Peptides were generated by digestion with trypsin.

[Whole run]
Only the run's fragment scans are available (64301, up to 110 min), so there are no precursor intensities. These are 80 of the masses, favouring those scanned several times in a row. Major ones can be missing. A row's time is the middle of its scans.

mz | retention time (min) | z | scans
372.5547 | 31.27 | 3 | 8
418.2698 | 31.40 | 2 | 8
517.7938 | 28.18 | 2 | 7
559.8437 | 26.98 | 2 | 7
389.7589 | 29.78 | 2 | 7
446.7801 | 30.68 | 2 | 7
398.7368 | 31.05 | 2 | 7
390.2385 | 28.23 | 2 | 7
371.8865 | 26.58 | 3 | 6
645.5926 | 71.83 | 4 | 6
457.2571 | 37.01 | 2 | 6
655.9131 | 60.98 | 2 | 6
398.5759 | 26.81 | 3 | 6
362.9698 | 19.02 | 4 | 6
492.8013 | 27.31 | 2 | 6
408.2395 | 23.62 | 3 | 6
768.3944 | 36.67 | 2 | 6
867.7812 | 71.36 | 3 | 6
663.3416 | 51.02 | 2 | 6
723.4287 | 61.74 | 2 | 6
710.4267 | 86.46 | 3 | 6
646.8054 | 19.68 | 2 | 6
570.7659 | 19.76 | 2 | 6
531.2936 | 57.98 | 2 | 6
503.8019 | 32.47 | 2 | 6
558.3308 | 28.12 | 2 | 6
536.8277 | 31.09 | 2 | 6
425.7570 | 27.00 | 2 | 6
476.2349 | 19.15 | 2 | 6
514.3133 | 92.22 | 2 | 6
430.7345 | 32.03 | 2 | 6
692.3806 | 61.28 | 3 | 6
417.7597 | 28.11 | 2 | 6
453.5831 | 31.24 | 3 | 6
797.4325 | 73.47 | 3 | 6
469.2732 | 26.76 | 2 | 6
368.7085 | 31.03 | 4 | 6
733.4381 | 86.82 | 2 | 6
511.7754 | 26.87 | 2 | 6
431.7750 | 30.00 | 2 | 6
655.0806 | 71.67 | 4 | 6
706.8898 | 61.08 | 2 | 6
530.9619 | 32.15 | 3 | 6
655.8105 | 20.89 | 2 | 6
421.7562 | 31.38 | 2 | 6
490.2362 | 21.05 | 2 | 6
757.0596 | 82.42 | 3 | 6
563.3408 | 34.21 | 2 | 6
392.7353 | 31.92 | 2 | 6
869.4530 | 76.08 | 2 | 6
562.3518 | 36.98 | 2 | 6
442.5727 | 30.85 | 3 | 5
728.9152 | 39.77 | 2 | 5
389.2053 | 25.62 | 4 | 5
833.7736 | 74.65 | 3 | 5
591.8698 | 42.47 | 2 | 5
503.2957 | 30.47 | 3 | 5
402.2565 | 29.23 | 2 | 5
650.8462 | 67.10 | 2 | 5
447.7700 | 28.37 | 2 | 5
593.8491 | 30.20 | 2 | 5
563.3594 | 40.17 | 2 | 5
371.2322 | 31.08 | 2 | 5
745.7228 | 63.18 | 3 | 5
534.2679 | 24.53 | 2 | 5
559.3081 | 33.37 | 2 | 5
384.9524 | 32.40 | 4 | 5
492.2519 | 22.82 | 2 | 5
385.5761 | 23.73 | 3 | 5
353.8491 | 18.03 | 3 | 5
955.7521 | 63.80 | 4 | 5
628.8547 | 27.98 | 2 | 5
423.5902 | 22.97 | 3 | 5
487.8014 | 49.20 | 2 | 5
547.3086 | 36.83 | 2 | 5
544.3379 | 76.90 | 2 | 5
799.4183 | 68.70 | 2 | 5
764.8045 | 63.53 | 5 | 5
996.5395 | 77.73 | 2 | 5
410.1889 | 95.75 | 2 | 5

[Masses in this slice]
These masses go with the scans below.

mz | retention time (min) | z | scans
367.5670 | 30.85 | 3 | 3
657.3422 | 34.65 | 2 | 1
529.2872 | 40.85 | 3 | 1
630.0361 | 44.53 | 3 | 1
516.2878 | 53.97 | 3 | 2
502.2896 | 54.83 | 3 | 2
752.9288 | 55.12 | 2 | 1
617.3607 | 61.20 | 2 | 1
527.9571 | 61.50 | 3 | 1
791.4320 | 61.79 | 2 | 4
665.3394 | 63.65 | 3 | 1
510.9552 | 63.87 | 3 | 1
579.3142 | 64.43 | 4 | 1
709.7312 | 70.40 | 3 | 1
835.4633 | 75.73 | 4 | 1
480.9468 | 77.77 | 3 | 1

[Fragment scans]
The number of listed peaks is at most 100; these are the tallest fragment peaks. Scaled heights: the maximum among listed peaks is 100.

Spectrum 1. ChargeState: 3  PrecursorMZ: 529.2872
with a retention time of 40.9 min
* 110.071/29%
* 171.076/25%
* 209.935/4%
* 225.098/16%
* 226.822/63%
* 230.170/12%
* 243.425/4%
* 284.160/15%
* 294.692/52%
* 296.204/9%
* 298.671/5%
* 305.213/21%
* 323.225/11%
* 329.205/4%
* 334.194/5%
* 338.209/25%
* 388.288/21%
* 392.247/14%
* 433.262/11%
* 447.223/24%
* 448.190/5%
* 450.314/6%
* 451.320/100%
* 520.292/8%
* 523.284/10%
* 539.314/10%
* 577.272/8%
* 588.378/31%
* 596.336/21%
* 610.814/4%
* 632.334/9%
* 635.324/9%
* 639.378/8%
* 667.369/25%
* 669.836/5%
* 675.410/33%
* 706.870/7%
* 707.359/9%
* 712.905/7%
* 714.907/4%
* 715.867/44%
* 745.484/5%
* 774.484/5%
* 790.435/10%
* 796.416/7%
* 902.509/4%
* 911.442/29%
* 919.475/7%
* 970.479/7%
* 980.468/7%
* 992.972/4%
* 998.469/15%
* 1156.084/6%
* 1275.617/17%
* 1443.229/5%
Ion assignments: Imm-H at 110.071, internal SH at 225.098, y2++ at 294.692, intact tag at 305.213, y3-H2O++ at 329.205, y3++ at 338.209, b1 at 392.247, y1 at 451.320, p-H2O+++ at 523.284, b2 at 539.314, y2 at 588.378, b3 at 596.336, a4 at 639.378, b4 at 667.369, y3 at 675.410, y4 at 790.435, b5 at 796.416, b6 at 911.442, y5 at 919.475, a7 at 970.479, b7-H2O at 980.468, b7 at 998.469
Shortlist:
1. (+304.21)-SFGAEDSHK(+304.21), near certain

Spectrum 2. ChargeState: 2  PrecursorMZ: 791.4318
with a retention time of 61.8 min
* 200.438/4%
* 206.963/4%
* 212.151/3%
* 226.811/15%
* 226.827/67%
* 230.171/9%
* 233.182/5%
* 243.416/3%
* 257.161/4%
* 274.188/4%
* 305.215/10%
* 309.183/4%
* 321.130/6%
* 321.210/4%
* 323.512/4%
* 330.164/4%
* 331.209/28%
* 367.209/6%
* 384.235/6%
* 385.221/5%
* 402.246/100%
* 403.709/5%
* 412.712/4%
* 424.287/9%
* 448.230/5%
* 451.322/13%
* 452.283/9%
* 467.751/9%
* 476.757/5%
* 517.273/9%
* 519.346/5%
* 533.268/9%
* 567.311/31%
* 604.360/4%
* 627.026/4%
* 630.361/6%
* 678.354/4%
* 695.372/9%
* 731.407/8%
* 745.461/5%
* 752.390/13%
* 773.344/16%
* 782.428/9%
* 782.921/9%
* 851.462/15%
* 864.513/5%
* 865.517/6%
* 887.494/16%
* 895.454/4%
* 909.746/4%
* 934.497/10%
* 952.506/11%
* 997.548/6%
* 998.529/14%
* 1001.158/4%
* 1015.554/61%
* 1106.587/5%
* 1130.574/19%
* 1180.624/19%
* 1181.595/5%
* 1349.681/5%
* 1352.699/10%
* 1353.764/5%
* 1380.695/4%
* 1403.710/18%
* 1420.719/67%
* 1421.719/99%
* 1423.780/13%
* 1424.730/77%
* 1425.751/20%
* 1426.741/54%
Ion assignments: y2-NH3 at 257.161, y2 at 274.188, intact tag at 305.215, internal TID at 330.164, y3-H2O at 384.235, y3-NH3 at 385.221, y3 at 402.246, a1 at 424.287, b1 at 452.283, y4 at 517.273, b2 at 567.311, y5 at 630.361, b3 at 695.372, y6 at 731.407, b4 at 752.390, p-H2O++ at 782.428, p-NH3++ at 782.921, b5 at 851.462, y8 at 887.494, b6-H2O at 934.497, b6 at 952.506, y9-H2O at 997.548, y9-NH3 at 998.529, y9 at 1015.554, y10 at 1130.574, b8 at 1180.624
Shortlist:
1. (+304.21)-FDQGVTIDQVR, near certain

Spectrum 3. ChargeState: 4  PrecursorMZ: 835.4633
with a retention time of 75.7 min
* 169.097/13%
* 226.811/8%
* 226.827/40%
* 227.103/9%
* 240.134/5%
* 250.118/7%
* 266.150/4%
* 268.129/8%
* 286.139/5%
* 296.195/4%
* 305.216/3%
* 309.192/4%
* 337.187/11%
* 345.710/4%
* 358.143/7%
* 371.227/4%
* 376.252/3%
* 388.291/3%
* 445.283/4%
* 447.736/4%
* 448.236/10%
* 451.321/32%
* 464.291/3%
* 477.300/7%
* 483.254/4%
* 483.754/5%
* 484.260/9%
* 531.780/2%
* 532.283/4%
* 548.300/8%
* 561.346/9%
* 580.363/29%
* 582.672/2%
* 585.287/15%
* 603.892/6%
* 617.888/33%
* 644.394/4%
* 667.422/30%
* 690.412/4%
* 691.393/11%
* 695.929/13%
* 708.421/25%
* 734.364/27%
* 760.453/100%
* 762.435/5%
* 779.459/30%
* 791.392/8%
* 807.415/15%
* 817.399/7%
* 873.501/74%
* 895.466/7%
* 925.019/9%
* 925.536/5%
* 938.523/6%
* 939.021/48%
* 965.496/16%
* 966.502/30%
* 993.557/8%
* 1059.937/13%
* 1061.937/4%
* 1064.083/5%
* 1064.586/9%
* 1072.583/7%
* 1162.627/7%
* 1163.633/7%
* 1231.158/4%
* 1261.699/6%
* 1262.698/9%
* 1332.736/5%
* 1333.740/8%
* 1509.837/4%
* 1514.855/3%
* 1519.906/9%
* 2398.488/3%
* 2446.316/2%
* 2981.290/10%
Ion assignments: internal PA at 169.097, internal EP at 227.103, internal VGE-H2O at 268.129, internal VGE at 286.139, intact tag at 305.216, y3-H2O++ at 345.710, internal PEM at 358.143, y1 at 451.321, b3++ at 477.300, b5++ at 561.346, y2 at 580.363, internal PSTIAD at 585.287, b6++ at 617.888, b7++ at 667.422, y3-H2O at 690.412, y3-NH3 at 691.393, b8++ at 695.929, y3 at 708.421, b9++ at 760.453, y4-NH3 at 762.435, y4 at 779.459, b11++ at 873.501, b12++ at 939.021, y6 at 993.557, y7 at 1064.586, b15-H2O++ at 1072.583, b18++ at 1231.158, y9-NH3 at 1261.699, b9 at 1519.906
Shortlist:
1. (+304.21)-SEK(+304.21)PAIVGEPEMPSTIADVAQEK(+304.21), near certain

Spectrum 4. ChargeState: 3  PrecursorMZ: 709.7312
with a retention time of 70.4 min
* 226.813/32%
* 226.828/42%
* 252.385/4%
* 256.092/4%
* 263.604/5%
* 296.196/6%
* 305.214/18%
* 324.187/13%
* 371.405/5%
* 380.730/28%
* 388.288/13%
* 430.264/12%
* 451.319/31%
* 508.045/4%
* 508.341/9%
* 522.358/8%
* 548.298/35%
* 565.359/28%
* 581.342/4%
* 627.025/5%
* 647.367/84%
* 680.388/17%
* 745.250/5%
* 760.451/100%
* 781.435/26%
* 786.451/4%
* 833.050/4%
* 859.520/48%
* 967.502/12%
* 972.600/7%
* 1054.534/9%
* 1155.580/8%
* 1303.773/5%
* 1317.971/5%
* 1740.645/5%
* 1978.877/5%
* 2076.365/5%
Ion assignments: intact tag at 305.214, y1 at 451.319, b3 at 548.298, y2 at 565.359, b4 at 647.367, y3 at 680.388, b5 at 760.451, y4 at 781.435, b6 at 859.520, y6 at 967.502, b7 at 972.600, y7 at 1054.534, y8 at 1155.580
Shortlist:
1. (+304.21)-GADVLVLTSGQ(+0.98)TDNK(+304.21), very likely

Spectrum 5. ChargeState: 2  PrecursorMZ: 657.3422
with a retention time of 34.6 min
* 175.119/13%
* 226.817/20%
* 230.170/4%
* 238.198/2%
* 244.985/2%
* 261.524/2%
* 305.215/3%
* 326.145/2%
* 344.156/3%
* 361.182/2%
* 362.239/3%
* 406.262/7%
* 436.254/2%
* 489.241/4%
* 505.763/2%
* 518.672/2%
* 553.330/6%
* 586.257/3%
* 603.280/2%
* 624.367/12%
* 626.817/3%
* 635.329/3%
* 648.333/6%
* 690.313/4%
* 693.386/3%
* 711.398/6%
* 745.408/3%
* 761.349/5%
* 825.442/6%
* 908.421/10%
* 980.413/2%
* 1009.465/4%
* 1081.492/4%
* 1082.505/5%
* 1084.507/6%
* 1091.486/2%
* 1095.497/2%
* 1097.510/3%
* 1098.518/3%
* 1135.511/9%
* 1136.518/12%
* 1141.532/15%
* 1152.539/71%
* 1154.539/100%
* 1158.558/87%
Ion assignments: y1 at 175.119, intact tag at 305.215, y3-NH3 at 344.156, y3 at 361.182, b1 at 406.262, y4 at 489.241, b2 at 553.330, y5-NH3 at 586.257, y5 at 603.280, b3 at 624.367, p-H2O++ at 648.333, y6 at 690.313, b4-H2O at 693.386, b4 at 711.398, y7 at 761.349, b5 at 825.442, y8 at 908.421
Shortlist:
1. (+304.21)-TFASNQGER, near certain

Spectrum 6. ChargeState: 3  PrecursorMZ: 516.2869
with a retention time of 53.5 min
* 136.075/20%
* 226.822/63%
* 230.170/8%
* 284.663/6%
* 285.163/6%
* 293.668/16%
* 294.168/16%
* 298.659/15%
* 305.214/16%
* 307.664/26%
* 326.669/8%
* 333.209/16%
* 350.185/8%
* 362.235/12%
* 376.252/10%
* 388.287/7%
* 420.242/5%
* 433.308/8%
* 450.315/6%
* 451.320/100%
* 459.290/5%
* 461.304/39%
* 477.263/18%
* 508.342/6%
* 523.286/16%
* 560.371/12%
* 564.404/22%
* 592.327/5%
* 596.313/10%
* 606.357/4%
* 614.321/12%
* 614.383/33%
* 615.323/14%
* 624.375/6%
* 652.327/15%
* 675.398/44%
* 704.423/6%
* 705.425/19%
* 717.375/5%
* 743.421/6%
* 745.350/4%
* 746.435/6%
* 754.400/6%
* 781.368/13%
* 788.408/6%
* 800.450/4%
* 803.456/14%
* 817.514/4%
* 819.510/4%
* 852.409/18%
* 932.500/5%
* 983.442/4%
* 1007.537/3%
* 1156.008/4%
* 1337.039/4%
Ion assignments: intact tag at 305.214, b1 at 376.252, y1-H2O at 433.308, y1 at 451.320, b2-CH4SO at 459.290, b2 at 523.286, y2 at 564.404, b3 at 652.327, b4-CH4SO at 717.375, b4 at 781.368, b5-CH4SO at 788.408, b5 at 852.409, b6 at 983.442, y6-NH3 at 1007.537
Shortlist:
1. (+304.21)-AM(+15.99)EEAMIK(+304.21), near certain
Probably co-isolated: (+304.21)-GVVDAGEYK(+304.21) [z=3] - b2 at 461.304, b3 at 560.371, y2 at 614.383, b4 at 675.398, y3 at 743.421, b5 at 746.435, y4 at 800.450, b6 at 803.456, b7 at 932.500

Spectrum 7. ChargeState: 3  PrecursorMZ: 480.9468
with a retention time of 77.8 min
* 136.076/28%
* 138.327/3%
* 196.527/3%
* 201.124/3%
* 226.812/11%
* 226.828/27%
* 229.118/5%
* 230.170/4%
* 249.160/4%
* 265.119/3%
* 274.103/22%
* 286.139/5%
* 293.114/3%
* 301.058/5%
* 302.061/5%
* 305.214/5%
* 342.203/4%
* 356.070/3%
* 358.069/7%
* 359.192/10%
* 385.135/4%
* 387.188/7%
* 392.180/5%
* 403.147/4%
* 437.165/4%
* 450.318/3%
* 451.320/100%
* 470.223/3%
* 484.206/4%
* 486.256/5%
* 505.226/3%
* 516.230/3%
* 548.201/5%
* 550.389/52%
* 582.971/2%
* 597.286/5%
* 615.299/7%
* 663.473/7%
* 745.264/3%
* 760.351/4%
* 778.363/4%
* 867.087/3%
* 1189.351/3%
Ion assignments: Imm-Y at 136.076, internal DI-CO at 201.124, internal DI at 229.118, internal EY-CO at 265.119, b3 at 274.103, internal GDI at 286.139, internal EY at 293.114, intact tag at 305.214, internal IVE at 342.203, a4 at 359.192, b4 at 387.188, internal VEY at 392.180, y1 at 451.320, b5 at 486.256, y2 at 550.389, b6-H2O at 597.286, b6 at 615.299, y3 at 663.473, b7-H2O at 760.351, b7 at 778.363
Shortlist:
1. TGDIVEYLVK(+304.21), near certain

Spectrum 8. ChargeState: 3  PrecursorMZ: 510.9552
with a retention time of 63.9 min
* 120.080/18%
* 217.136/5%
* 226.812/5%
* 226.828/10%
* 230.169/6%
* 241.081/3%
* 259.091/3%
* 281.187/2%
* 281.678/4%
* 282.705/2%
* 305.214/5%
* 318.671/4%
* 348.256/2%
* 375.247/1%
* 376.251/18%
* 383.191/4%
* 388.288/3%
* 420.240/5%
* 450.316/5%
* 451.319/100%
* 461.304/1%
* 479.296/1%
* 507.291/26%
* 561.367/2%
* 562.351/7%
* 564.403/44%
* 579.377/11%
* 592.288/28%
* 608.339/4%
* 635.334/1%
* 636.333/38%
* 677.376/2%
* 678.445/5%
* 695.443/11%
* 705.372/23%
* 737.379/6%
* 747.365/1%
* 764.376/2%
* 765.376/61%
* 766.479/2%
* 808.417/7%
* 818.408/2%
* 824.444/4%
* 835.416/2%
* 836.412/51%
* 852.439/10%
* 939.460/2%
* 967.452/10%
Compared with scan 6, the neutral mass is about 16.00 Da lighter. The peaks in common include that scan's b1, y1 and y2. Moved by the same mass: that scan's b2 to 507.291, b3 to 636.333, b4 to 765.376, b5 to 836.412, b6 to 967.452.
Ion assignments: internal EE-H2O at 241.081, internal EE at 259.091, y2++ at 282.705, intact tag at 305.214, a1 at 348.256, b1 at 376.251, y1 at 451.319, a2 at 479.296, b2 at 507.291, y2 at 564.403, a3 at 608.339, b3 at 636.333, y3 at 695.443, a4 at 737.379, b4-H2O at 747.365, b4 at 765.376, y4 at 766.479, a5 at 808.417, b5-H2O at 818.408, b5 at 836.412, a6 at 939.460, b6 at 967.452
Shortlist:
1. (+304.21)-AMEEAMIK(+304.21), near certain

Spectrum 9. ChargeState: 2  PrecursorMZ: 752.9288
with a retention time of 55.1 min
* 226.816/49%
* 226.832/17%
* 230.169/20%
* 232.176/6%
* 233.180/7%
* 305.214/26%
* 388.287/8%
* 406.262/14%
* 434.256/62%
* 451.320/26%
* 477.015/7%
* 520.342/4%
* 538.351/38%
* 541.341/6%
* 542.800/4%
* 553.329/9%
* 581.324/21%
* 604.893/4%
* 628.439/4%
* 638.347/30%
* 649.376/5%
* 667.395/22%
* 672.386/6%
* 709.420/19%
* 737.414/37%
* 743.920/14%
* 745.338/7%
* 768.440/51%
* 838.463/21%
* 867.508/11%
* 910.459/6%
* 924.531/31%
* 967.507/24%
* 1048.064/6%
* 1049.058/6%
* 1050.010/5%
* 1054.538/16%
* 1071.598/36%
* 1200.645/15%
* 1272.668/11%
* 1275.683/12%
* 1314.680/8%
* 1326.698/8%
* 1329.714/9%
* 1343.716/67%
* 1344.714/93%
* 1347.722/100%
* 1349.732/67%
Ion assignments: intact tag at 305.214, a1 at 406.262, b1 at 434.256, y1 at 451.320, y2-H2O at 520.342, y2 at 538.351, a2 at 553.329, b2 at 581.324, b3 at 638.347, y3 at 667.395, a4 at 709.420, b4 at 737.414, p-H2O++ at 743.920, y4 at 768.440, b5 at 838.463, y5 at 867.508, y6 at 924.531, b6 at 967.507, b7 at 1054.538, y7 at 1071.598
Shortlist:
1. (+304.21)-EFGVTESK(+304.21), near certain

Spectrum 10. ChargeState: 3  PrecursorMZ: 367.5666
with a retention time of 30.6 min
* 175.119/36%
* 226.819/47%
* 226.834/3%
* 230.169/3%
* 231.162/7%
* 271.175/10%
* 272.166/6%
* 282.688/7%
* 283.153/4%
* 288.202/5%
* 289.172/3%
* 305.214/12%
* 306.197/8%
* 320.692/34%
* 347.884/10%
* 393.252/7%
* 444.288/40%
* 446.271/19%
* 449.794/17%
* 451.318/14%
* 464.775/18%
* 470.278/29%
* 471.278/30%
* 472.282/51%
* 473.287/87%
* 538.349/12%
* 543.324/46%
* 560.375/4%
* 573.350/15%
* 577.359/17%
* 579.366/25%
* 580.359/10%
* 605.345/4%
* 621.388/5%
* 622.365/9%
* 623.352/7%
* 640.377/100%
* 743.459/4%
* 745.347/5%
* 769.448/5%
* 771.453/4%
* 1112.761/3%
Ion assignments: y1 at 175.119, b1++ at 231.162, y2-NH3 at 271.175, y5++ at 272.166, y2 at 288.202, intact tag at 305.214, y6++ at 320.692, y4 at 446.271, y5 at 543.324, y6-H2O at 622.365, y6-NH3 at 623.352, y6 at 640.377
Shortlist:
1. (+304.21)-RPPGTLR, near certain

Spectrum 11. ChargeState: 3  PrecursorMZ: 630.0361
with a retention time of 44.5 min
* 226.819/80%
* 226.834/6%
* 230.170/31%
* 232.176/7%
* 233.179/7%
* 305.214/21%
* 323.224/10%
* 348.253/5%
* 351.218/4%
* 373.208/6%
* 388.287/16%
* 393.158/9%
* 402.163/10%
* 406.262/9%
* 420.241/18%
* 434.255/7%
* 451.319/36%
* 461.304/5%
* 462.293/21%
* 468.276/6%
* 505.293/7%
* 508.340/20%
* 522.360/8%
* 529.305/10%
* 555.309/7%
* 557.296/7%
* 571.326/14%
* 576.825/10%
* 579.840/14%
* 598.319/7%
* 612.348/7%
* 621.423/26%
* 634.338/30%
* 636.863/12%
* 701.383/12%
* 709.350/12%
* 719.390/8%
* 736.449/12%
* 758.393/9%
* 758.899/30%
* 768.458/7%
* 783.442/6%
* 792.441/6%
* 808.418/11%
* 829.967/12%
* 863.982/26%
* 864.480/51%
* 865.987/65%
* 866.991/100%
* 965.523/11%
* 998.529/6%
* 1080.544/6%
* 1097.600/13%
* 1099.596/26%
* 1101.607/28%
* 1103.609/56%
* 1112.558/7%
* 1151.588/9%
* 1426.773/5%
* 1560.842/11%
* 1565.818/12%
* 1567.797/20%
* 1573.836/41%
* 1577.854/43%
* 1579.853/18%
Ion assignments: intact tag at 305.214, y1 at 451.319, b3++ at 462.293, y2 at 508.340, b5++ at 576.825, y3 at 621.423, b6++ at 634.338, b8++ at 719.390, y4 at 736.449, y6 at 965.523, y7 at 1080.544, y8 at 1151.588
Shortlist:
1. (+304.21)-K(+304.21)ADNDDLGK(+304.21), near certain

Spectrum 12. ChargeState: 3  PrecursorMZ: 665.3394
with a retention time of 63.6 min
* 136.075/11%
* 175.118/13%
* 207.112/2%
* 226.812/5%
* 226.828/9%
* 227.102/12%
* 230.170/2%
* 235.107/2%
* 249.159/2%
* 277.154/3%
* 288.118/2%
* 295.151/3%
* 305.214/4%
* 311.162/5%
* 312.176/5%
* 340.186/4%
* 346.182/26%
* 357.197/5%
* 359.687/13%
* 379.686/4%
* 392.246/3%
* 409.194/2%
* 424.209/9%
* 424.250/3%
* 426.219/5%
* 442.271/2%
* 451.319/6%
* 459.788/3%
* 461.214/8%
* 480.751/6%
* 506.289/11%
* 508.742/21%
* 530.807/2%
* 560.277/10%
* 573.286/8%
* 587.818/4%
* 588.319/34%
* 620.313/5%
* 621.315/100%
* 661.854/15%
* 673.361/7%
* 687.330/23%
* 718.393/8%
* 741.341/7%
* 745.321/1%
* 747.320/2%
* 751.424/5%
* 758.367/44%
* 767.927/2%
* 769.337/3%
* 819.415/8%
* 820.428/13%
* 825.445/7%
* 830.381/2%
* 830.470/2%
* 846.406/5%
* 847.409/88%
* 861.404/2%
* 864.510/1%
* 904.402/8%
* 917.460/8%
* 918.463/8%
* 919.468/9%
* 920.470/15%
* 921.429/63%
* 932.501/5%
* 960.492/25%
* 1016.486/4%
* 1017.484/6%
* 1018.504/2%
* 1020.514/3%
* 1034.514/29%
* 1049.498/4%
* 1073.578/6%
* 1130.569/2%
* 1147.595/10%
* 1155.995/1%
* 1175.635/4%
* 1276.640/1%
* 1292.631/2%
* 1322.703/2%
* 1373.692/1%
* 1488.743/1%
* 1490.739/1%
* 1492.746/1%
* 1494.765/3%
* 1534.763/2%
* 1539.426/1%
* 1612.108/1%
Ion assignments: Imm-Y at 136.075, y1 at 175.118, internal YA-CO at 207.112, internal PE at 227.102, internal YA at 235.107, internal LY-CO at 249.159, internal LY at 277.154, y2-NH3 at 295.151, intact tag at 305.214, y2 at 312.176, internal PEL at 340.186, y6++ at 379.686, b1 at 392.246, y3-NH3 at 409.194, y3 at 426.219, y7++ at 461.214, b2 at 506.289, y4 at 573.286, b3 at 621.315, y5 at 687.330, y6-NH3 at 741.341, y6 at 758.367, a5 at 819.415, b5-NH3 at 830.381, b5 at 847.409, y7-NH3 at 904.402, y7 at 921.429, a6 at 932.501, b6 at 960.492, y8-NH3 at 1017.484, y8 at 1034.514, b7 at 1073.578, y9-NH3 at 1130.569, y9 at 1147.595, y10 at 1276.640, y11 at 1373.692
Shortlist:
1. (+304.21)-SNDPELLYANFNHR, near certain

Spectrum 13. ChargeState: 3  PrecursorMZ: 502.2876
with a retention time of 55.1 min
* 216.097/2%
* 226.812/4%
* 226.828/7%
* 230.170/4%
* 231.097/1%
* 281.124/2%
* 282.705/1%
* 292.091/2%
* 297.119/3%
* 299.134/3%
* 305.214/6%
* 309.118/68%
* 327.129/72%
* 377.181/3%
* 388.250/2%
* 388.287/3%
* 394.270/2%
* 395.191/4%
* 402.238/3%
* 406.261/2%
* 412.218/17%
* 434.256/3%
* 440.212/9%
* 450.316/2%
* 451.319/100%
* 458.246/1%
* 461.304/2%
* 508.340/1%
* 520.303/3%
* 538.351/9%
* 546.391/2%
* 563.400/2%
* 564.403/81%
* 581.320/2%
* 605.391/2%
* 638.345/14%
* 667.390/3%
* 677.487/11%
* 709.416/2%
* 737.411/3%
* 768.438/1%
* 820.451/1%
The same neutral mass as scan 9, in a different charge state and at about the same time. The peaks in common include that scan's b1, b2, b3, b4, y1, y2, y3 and y4.
Ion assignments: intact tag at 305.214, a1 at 406.261, b1 at 434.256, y1 at 451.319, y2 at 538.351, b2 at 581.320, b3 at 638.345, y3 at 667.390, a4 at 709.416, b4 at 737.411, y4 at 768.438, b5-H2O at 820.451
Shortlist:
1. (+304.21)-EFGVTESK(+304.21), near certain

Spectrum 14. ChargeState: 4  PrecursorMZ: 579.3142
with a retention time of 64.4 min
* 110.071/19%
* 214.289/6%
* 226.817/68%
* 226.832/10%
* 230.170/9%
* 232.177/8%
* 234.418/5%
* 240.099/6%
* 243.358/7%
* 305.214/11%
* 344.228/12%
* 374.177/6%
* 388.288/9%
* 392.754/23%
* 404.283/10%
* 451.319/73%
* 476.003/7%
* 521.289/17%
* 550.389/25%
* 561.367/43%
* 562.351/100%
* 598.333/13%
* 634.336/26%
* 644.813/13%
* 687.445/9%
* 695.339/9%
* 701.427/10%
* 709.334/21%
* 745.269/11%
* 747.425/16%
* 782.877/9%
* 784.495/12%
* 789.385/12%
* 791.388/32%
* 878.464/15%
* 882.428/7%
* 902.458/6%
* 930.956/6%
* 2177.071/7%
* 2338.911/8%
Ion assignments: Imm-H at 110.071, intact tag at 305.214, y3++ at 344.228, y4++ at 392.754, b1 at 404.283, y1 at 451.319, y2 at 550.389, b3 at 634.336, b9++ at 644.813, y3 at 687.445, b10++ at 709.334, b4 at 747.425, y4 at 784.495, b5 at 878.464
Shortlist:
1. (+304.21)-VN(+0.98)DIMHTGDEIPHVK(+304.21), very likely

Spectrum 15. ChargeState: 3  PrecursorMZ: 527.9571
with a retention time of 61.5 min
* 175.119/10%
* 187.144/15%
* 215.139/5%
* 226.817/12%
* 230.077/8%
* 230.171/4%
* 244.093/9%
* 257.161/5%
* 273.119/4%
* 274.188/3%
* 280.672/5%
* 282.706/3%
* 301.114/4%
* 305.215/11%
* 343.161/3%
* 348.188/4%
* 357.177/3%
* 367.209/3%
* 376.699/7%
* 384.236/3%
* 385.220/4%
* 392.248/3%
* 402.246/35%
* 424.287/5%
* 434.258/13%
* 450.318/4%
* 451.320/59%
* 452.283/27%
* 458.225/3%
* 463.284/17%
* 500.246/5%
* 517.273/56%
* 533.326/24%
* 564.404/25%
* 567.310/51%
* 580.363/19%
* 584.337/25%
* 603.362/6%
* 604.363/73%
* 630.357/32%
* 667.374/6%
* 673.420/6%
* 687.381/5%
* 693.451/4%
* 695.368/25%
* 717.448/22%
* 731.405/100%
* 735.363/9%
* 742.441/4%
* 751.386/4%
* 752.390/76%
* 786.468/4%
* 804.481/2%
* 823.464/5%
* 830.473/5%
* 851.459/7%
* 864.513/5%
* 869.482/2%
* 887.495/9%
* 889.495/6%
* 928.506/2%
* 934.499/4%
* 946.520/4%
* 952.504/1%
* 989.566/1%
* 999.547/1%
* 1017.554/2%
Same neutral mass as scan 2, in a different charge state and at about the same time. Shared peaks include scan 2's b5, b6, y2, y3, y4, y5, y6 and y8.
Ion assignments: y1 at 175.119, internal TI-CO at 187.144, internal TI at 215.139, internal DQ at 244.093, y2-NH3 at 257.161, y2 at 274.188, internal DQG at 301.114, intact tag at 305.215, internal DQV at 343.161, internal IDQ at 357.177, y3-H2O at 384.236, y3-NH3 at 385.220, y3 at 402.246, a1 at 424.287, b1 at 452.283, internal TIDQ at 458.225, y4-NH3 at 500.246, y4 at 517.273, b2 at 567.310, y5 at 630.357, a3 at 667.374, b3 at 695.368, y6 at 731.405, b4-NH3 at 735.363, b4 at 752.390, a5 at 823.464, y7 at 830.473, b5 at 851.459, y8-H2O at 869.482, y8 at 887.495, b6-H2O at 934.499, b6 at 952.504
Shortlist:
1. (+304.21)-FDQGVTIDQVR, near certain

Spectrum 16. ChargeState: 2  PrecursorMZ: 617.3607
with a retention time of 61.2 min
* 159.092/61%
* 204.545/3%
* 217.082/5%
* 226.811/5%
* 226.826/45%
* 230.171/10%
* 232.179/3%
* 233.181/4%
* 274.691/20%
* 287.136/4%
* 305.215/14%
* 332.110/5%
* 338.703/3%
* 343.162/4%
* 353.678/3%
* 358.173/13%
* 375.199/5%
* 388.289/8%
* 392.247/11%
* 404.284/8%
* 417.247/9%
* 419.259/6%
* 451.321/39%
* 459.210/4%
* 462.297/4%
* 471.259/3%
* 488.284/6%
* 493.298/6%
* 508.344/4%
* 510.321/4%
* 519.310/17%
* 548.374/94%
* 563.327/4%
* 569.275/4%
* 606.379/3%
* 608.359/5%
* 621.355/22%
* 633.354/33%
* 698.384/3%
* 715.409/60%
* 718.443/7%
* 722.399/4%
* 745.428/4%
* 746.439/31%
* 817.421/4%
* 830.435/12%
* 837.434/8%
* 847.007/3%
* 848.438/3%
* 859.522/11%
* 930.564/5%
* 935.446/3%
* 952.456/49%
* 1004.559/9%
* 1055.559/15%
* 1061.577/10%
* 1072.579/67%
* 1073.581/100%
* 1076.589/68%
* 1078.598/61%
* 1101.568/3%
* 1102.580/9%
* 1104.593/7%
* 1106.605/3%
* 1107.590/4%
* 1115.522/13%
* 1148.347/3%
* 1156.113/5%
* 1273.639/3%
Ion assignments: y2-NH3 at 287.136, intact tag at 305.215, y3-NH3 at 358.173, y3 at 375.199, b1 at 404.284, y4-NH3 at 471.259, y4 at 488.284, b2 at 519.310, p-H2O++ at 608.359, b3 at 633.354, y6-NH3 at 698.384, y6 at 715.409, a4 at 718.443, b4 at 746.439, y7 at 830.435, b5 at 859.522, b6 at 930.564
Shortlist:
1. (+304.21)-VDNILAER, very likely
2. (+304.21)-VDNIIAER, long shot
Leucine and isoleucine cannot be told apart here.

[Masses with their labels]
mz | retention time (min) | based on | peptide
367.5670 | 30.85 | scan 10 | (+304.21)-RPPGTLR
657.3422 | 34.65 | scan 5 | (+304.21)-TFASNQGER
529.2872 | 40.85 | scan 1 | (+304.21)-SFGAEDSHK(+304.21)
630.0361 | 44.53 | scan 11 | (+304.21)-K(+304.21)ADNDDLGK(+304.21)
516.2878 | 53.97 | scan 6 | (+304.21)-AM(+15.99)EEAMIK(+304.21)
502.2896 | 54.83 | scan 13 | (+304.21)-EFGVTESK(+304.21)
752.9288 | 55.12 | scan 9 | (+304.21)-EFGVTESK(+304.21)
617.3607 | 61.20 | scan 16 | (+304.21)-VDNILAER
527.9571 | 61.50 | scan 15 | (+304.21)-FDQGVTIDQVR
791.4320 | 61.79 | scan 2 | (+304.21)-FDQGVTIDQVR
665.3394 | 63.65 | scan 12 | (+304.21)-SNDPELLYANFNHR
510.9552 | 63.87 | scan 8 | (+304.21)-AMEEAMIK(+304.21)
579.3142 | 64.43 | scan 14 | (+304.21)-VN(+0.98)DIMHTGDEIPHVK(+304.21)
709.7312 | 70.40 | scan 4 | (+304.21)-GADVLVLTSGQ(+0.98)TDNK(+304.21)
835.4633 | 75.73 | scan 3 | (+304.21)-SEK(+304.21)PAIVGEPEMPSTIADVAQEK(+304.21)
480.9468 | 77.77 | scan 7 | TGDIVEYLVK(+304.21)